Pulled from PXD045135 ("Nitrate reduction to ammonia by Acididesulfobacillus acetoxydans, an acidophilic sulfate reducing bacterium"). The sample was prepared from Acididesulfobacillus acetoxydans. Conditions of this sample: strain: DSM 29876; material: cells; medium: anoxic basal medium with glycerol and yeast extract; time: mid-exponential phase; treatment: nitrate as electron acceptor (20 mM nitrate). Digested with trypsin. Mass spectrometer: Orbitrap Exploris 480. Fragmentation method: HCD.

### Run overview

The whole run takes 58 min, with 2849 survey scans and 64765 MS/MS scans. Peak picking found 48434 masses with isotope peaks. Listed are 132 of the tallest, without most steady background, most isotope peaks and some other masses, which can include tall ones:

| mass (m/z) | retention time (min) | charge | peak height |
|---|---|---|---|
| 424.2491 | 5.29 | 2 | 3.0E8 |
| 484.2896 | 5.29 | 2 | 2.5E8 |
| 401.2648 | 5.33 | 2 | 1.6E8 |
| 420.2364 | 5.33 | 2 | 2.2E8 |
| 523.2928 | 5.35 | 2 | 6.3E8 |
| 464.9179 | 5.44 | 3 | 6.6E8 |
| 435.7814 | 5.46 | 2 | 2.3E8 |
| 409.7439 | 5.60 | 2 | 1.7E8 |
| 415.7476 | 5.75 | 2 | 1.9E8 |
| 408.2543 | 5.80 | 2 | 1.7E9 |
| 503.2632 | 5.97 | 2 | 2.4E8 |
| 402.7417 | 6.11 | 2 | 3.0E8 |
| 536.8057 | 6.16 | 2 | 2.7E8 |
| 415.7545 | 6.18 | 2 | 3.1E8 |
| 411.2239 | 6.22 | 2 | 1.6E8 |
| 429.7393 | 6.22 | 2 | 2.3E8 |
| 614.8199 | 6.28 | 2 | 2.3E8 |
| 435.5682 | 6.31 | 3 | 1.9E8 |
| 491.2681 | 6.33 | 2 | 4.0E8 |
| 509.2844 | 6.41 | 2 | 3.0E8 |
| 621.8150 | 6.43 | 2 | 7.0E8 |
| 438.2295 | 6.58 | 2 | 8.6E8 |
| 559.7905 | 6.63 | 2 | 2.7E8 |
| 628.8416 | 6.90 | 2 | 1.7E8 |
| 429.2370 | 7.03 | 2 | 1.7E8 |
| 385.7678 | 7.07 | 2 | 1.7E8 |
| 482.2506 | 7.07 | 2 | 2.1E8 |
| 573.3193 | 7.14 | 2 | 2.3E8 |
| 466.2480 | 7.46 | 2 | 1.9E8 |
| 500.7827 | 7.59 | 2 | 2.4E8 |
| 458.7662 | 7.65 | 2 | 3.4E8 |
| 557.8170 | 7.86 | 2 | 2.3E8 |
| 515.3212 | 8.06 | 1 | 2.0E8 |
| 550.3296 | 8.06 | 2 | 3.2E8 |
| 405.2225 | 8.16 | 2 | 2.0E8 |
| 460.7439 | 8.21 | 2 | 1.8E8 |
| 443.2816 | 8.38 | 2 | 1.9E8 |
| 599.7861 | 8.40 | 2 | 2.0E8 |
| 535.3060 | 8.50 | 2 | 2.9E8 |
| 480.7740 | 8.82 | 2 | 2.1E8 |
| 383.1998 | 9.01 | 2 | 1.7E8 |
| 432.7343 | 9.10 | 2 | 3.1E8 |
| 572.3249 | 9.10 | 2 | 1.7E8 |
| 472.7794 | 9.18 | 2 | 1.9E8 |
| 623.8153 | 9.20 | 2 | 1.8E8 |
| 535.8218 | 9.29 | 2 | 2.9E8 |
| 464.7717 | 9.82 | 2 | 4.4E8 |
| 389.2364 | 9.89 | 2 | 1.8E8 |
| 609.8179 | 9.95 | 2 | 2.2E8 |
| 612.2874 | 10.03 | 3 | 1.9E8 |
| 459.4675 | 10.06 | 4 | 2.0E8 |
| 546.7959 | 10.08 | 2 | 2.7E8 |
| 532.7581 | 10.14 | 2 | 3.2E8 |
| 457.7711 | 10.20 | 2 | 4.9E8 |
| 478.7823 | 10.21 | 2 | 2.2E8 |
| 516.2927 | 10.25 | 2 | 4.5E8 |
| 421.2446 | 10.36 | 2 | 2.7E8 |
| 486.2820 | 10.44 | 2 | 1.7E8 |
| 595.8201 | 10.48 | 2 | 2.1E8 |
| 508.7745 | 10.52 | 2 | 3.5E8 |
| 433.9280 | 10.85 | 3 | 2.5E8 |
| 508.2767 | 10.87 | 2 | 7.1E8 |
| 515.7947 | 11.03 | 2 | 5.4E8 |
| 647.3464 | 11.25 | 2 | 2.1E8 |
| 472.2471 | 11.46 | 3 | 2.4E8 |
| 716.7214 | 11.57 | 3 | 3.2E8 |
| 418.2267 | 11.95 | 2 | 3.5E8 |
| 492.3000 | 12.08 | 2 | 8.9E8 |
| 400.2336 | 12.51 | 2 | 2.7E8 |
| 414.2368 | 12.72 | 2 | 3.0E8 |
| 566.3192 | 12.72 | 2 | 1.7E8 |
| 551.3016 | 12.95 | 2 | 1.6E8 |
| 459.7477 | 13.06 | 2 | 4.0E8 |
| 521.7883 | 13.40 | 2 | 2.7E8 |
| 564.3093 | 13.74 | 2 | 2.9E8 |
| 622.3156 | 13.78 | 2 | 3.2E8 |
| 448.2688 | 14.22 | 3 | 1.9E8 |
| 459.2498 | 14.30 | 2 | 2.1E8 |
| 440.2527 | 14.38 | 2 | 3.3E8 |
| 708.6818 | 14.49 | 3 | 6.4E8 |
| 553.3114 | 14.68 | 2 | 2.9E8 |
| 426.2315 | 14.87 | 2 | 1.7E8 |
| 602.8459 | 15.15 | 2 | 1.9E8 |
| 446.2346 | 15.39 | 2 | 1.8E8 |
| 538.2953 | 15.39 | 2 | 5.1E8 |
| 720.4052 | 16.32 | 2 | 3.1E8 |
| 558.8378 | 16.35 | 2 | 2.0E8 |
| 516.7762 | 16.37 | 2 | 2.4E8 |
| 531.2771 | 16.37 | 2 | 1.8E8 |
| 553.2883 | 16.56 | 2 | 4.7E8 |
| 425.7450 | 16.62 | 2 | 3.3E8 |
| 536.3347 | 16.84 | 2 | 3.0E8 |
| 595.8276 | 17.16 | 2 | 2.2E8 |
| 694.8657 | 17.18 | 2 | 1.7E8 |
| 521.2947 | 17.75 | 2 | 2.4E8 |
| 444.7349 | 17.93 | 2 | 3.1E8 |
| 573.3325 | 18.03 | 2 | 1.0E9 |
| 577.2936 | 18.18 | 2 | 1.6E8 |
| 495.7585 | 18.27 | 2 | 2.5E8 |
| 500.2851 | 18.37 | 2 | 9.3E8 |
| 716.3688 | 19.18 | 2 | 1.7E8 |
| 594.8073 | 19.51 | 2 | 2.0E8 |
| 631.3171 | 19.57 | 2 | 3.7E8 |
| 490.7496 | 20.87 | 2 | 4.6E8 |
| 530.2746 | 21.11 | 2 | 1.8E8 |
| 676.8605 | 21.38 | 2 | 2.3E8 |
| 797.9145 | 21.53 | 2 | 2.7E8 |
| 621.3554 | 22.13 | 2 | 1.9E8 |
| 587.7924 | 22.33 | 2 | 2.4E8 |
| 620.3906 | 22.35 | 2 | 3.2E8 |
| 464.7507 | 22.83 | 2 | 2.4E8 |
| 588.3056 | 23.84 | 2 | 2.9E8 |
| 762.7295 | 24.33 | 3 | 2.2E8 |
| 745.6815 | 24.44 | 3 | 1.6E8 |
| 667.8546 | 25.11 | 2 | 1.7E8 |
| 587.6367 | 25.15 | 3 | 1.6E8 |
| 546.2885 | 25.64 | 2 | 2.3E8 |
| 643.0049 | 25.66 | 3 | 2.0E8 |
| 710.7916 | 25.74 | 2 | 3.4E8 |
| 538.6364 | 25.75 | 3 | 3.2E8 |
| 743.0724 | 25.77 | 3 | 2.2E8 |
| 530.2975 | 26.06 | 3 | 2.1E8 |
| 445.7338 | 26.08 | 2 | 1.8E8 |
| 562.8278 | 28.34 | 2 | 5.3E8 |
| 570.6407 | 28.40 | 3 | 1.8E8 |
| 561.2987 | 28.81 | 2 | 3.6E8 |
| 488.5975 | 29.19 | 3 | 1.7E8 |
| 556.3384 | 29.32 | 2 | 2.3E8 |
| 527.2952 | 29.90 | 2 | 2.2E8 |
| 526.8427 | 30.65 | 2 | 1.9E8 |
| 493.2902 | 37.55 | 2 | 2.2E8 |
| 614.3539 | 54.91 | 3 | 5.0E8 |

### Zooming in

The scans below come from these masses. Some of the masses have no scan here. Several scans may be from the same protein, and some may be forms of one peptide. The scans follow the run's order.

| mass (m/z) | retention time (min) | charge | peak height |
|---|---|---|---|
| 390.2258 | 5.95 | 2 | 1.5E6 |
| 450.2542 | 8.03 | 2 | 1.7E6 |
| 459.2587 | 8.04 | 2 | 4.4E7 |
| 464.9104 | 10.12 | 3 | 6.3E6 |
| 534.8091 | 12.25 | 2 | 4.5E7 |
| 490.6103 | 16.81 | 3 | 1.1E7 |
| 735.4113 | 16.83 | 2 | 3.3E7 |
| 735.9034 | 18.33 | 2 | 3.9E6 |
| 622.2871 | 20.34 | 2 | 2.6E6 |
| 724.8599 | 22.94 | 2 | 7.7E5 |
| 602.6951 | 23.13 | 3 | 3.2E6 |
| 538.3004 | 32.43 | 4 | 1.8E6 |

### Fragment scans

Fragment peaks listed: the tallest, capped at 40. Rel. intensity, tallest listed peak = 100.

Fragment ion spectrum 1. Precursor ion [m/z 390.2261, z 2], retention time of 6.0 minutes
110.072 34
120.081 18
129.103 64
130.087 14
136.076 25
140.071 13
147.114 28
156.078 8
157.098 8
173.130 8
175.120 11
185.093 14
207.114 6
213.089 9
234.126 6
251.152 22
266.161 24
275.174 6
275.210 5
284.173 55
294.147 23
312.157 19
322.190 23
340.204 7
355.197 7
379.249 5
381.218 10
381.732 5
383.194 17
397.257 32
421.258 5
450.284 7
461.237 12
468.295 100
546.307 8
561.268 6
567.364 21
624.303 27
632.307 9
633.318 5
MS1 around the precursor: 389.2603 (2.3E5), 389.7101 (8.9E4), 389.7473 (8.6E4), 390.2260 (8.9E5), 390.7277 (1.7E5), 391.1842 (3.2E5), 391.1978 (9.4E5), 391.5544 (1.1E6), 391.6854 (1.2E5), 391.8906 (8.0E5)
Identified fragments: y1 147.114, y2 284.173, y3 397.257, y4 468.295, y5 567.364, b2 213.089, b3 312.157, b4 383.194, y1-H2O 129.103, y1-NH3 130.087, y2-H2O 266.161, y3-H2O 379.249, y4-H2O 450.284, b3-H2O 294.147, a2 185.093, a4 355.197, parent-H2O++ 381.218, int(LH) 251.152, int(ALH) 322.190, int(VALH) 421.258, imm. H 110.072
Peptide candidates:
#1 [-18.0106]-ETVALHK, probability 75%
#2 something unlisted, probability 25%

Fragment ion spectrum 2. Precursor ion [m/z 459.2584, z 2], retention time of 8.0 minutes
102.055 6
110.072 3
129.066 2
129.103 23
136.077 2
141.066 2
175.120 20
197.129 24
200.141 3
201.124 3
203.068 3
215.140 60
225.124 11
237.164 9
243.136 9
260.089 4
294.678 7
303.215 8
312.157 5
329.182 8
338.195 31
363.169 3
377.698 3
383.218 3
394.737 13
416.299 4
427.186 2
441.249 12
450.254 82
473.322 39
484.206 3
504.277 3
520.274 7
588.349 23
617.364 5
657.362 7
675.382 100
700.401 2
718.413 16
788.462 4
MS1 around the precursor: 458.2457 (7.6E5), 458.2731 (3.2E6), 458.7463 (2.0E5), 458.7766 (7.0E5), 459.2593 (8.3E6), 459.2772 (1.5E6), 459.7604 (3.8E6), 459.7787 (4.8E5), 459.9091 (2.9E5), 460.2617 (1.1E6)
Identified fragments: y1 175.120, y2 303.215, y3 416.299, y4 473.322, y4++ 237.164, y5 588.349, y5++ 294.678, y6 675.382, y6++ 338.195, y7 788.462, y7++ 394.737, b2 243.136, b2-H2O 225.124, b3-H2O 312.157, b4-H2O 427.186, b5-H2O 484.206, a1 102.055, a2 215.140, parent-H2O++ 450.254, int(LS) 201.124, int(SD) 203.068, int(SDG) 260.089
Peptide candidates:
#1 ELSDGLKR, probability 99%

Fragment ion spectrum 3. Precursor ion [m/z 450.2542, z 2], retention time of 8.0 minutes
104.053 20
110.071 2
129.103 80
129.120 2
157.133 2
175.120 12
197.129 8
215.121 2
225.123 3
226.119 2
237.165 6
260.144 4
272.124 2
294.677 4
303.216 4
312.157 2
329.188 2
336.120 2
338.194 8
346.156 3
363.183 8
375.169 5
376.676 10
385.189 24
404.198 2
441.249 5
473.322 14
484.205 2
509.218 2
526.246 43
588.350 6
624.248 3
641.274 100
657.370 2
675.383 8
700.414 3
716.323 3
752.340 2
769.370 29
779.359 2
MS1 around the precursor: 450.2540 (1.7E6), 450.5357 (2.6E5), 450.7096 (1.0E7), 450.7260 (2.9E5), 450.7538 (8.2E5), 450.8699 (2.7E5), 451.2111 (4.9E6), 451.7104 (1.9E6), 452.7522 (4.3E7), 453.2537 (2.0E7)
Compared with scan 2, the neutral mass is about 18.01 Da lighter. The peaks in common include that scan's y1, y2, y4, y4++, y5, y5++, y6 and y6++. Moved by the same mass: that scan's b2 to 225.123.
Identified fragments: y1 175.120, y2 303.216, y4 473.322, y4++ 237.165, y5 588.350, y5++ 294.677, y6 675.383, y6++ 338.194, b2 225.123, b3 312.157, b5 484.205, y6-H2O 657.370, y6-H2O++ 329.188, a2 197.129, parent-H2O++ 441.249
Peptide candidates:
#1 [-18.0106]-ELSDGLKR, probability 70%
#2 something unlisted, probability 30%

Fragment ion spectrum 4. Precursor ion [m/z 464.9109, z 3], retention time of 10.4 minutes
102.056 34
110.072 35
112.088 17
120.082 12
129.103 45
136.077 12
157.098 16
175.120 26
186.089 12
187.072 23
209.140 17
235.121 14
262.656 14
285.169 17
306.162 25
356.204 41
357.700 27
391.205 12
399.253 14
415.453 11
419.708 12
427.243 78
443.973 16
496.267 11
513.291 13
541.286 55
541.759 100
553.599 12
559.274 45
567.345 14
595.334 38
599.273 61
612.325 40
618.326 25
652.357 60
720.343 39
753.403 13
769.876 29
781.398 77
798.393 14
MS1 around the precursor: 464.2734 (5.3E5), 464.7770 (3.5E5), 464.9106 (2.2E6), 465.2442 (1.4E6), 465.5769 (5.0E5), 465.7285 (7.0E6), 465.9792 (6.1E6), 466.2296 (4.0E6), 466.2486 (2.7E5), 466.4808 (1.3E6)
Identified fragments: none
Peptide candidates: no peptide assigned

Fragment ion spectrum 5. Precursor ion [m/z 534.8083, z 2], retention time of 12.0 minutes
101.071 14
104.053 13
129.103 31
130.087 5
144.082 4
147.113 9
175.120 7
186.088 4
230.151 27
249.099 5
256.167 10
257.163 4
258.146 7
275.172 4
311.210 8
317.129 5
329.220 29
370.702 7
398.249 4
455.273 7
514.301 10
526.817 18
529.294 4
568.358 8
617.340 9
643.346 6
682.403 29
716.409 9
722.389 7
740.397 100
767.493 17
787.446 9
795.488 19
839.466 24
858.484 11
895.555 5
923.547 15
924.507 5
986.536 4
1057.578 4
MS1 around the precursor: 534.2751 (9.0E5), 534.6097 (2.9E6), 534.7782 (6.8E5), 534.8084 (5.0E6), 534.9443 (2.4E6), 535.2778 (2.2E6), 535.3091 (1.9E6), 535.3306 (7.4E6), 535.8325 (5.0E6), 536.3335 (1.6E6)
Identified fragments: y1 175.120, y4 514.301, y5 643.346, y6 740.397, y6++ 370.702, y7 839.466, b2 230.151, b3 329.220, y6-H2O 722.389, b3-H2O 311.210
Peptide candidates:
#1 TKVPELPER, probability 99%
Probable second peptide in the scan: MGQVEAQAAVNAEKR (3+, m/z 534.61): b3 317.129, y5 617.340, y6 716.409, y7 787.446, y8 858.484, y9 986.536, y10 1057.578

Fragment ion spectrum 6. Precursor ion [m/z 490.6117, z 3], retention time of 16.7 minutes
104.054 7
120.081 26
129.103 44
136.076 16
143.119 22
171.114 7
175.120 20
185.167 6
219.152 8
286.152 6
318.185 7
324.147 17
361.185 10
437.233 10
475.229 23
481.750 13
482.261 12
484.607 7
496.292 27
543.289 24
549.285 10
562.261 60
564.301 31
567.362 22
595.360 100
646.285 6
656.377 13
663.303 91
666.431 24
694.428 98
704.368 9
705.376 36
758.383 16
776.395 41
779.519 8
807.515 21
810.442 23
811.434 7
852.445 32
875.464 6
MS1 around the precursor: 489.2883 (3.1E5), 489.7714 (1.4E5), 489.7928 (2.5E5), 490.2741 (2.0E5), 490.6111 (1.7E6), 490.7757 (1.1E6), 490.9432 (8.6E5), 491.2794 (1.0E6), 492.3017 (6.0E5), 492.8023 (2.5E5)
Identified fragments: y1 175.120, y3 361.185, y4 475.229, y5 562.261, y6 663.303, y7 776.395, y8 875.464, b2 286.152, b4 496.292, b5 595.360, b6 694.428, b7 807.515, y6-NH3 646.285, y7-H2O 758.383, a5 567.362, a6 666.431, a7 779.519, parent-H2O+++ 484.607
Peptide candidates:
#1 ERPLVVLTSNGER, probability 99%

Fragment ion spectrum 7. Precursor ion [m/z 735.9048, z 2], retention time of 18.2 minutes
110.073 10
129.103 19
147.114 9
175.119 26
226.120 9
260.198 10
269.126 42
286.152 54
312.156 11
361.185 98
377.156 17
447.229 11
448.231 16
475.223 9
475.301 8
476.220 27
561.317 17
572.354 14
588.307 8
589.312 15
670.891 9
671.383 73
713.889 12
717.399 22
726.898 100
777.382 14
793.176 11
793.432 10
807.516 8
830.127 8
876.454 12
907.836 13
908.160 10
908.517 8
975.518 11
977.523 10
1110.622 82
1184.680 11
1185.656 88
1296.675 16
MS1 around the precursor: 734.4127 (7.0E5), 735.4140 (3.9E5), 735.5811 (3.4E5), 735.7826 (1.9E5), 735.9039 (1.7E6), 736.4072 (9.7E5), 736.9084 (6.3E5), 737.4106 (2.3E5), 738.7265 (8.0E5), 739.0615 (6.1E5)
Compared with scan 6, the neutral mass is about 0.98 Da heavier. Shared peaks include that scan's b2, b7, y1 and y3. Shifted by that mass: scan 6's y4 to 476.220, y7 to 777.382, y8 to 876.454.
Identified fragments: y1 175.119, y3 361.185, y4 476.220, y7 777.382, y8 876.454, y9 975.518, y11 1185.656, y12++ 671.383, b2 286.152, b7 807.516, b10 1110.622, b12 1296.675, b2-NH3 269.126, parent-H2O++ 726.898
Peptide candidates:
#1 ERPLVVLTSN[+0.9840]GER, probability 99%

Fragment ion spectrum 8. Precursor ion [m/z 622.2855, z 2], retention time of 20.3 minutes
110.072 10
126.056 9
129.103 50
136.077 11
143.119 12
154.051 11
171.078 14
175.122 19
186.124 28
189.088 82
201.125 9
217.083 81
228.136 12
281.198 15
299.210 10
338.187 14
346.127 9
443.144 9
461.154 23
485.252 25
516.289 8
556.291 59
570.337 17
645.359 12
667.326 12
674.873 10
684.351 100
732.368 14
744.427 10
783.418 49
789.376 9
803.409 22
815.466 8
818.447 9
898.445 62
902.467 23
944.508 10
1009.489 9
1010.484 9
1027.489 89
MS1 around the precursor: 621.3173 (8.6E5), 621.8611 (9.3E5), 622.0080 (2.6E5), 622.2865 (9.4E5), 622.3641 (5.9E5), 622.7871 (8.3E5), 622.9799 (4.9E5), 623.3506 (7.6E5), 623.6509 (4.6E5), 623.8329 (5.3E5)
Identified fragments: y1 175.122, y2 338.187, y3 485.252, y4 556.291, y5 684.351, y6 783.418, y7 898.445, y8 1027.489, b2 217.083, b3 346.127, b4 461.154, y5-NH3 667.326, b4-H2O 443.144, a2 189.088, int(VQ) 228.136, imm. Y 136.077
Peptide candidates:
#1 SEEDVQAFYR, probability 99%
Probable second peptide in the scan: GKIEAVGGKVEVG (2+, m/z 621.86): b2 186.124, b3 299.210, y7 645.359, y8 744.427, y9 815.466, y10 944.508

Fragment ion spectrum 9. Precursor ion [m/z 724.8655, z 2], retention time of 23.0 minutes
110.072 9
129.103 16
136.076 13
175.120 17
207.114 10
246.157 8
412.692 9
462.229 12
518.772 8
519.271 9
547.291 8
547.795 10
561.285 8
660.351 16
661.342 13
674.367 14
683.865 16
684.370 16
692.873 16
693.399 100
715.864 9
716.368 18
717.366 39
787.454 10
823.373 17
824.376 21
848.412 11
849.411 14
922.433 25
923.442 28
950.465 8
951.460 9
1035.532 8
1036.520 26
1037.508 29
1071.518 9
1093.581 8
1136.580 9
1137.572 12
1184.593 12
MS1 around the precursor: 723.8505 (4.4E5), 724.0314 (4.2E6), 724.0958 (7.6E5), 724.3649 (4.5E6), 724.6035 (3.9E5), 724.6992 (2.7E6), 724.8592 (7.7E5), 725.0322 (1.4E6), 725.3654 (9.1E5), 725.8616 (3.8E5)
Identified fragments: y1 175.120, y2 246.157, y4 561.285, y5 674.367, y6 787.454, y11++ 660.351, parent-CH4SO++ 692.873, parent-H2O++ 715.864, parent-NH3++ 716.368
Peptide candidates:
#1 EM[+15.9949]GAEKLLWEAR, probability 90%
Probable second peptide in the scan: TGAGHGVDQVLVSTMGGSQVNR (3+, m/z 724.03): y7 717.366, b9 823.373, y8 848.412, b11 1035.532

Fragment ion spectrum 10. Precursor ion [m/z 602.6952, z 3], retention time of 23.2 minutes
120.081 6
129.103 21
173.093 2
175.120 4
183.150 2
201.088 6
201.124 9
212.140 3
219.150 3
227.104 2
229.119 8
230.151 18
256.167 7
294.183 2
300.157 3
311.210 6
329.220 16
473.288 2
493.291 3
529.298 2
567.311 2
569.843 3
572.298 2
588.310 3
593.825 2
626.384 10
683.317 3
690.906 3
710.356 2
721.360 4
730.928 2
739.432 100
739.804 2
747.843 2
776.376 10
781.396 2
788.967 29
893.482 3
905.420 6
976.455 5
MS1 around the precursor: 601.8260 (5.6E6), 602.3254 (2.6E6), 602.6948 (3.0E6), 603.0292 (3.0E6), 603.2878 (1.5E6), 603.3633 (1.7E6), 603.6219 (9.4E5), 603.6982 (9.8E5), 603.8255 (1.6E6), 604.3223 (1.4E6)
Relative to scan 5, this peptide measures about 737.46 Da heavier. Recurring here: scan 5's b2, b3 and y1. Moved by the same mass, divided by the ion's charge: scan 5's y6++ to 739.432 (y13++ here).
Identified fragments: y1 175.120, y4 473.288, y10++ 569.843, y11++ 626.384, y12++ 690.906, y13++ 739.432, y13+++ 493.291, y14++ 788.967, b2 230.151, b3 329.220, b2-H2O 212.140, b3-H2O 311.210, int(PE) 227.104
Peptide candidates:
#1 TKVPELPERLAVQVAR, probability 90%
Probable second peptide in the scan: DLAEGMDLANR (2+, m/z 602.79): b2 229.119, b3 300.157, y5 588.310, y7 776.376, y8 905.420, y9 976.455

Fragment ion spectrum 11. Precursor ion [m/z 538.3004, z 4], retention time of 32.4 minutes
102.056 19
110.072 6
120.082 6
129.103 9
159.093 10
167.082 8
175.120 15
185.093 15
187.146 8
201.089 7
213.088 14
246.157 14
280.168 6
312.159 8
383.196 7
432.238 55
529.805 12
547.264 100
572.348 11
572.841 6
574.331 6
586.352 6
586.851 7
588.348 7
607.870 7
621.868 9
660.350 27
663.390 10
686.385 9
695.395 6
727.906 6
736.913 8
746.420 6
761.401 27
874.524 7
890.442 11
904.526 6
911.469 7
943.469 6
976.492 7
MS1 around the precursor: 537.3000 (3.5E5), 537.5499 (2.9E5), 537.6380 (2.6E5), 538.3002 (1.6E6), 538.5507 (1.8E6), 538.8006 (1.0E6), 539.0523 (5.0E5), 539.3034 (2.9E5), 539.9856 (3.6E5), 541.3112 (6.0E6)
Identified fragments: y1 175.120, y2 246.157, y3 432.238, y4 547.264, y5 660.350, y6 761.401, y7 890.442, b13++ 695.395, y8-H2O 943.469, b2-H2O 213.088, b3-H2O 312.159, b4-H2O 383.196, b8-H2O 874.524, b10-H2O++ 529.805, b11-H2O++ 586.352, b12-H2O++ 621.868, b13-H2O++ 686.385, b14-H2O++ 736.913, a1 102.056, int(PS-H2O) 167.082, int(PS) 185.093, int(AE) 201.089, imm. H 110.072, imm. W 159.093, b11-H2O++ isotope 586.851
Peptide candidates:
#1 ETVALHKIPSIAETLDWAR, probability 90%

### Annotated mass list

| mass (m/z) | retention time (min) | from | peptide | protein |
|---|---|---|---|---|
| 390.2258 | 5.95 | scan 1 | [-18.0106]-ETVALHK (uncertain) | ATPase associated with various cellular activities AAA 5 (A0A8S0X701), if the peptide is right |
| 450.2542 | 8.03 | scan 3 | [-18.0106]-ELSDGLKR (uncertain) | ATPase associated with various cellular activities AAA 5 (A0A8S0X701), if the peptide is right |
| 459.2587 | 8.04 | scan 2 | ELSDGLKR | ATPase associated with various cellular activities AAA 5 (A0A8S0X701) |
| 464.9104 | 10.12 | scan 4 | unlabelled | - |
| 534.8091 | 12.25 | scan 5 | TKVPELPER | ATPase associated with various cellular activities AAA 5 (A0A8S0X701) |
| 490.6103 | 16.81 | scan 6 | ERPLVVLTSNGER | ATPase associated with various cellular activities AAA 5 (A0A8S0X701) |
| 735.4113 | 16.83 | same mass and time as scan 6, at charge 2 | ERPLVVLTSNGER | ATPase associated with various cellular activities AAA 5 (A0A8S0X701) |
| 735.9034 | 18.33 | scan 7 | ERPLVVLTSN[+0.9840]GER | ATPase associated with various cellular activities AAA 5 (A0A8S0X701) |
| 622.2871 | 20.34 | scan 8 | SEEDVQAFYR | ATPase associated with various cellular activities AAA 5 (A0A8S0X701) |
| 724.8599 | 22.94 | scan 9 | EM[+15.9949]GAEKLLWEAR | ATPase associated with various cellular activities AAA 5 (A0A8S0X701) |
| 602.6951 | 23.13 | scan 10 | TKVPELPERLAVQVAR | ATPase associated with various cellular activities AAA 5 (A0A8S0X701) |
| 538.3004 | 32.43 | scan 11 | ETVALHKIPSIAETLDWAR | ATPase associated with various cellular activities AAA 5 (A0A8S0X701) |

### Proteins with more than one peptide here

- Scans 2, 5, 6, 7, 8, 9, 10 and 11: 7 peptides of ATPase associated with various cellular activities AAA 5 (DEACI_0222, A0A8S0X701). These scans cover residues 161-181, 202-217, 224-242 and 267-288 of its 315 residues. Scans 1 and 3 may belong here too.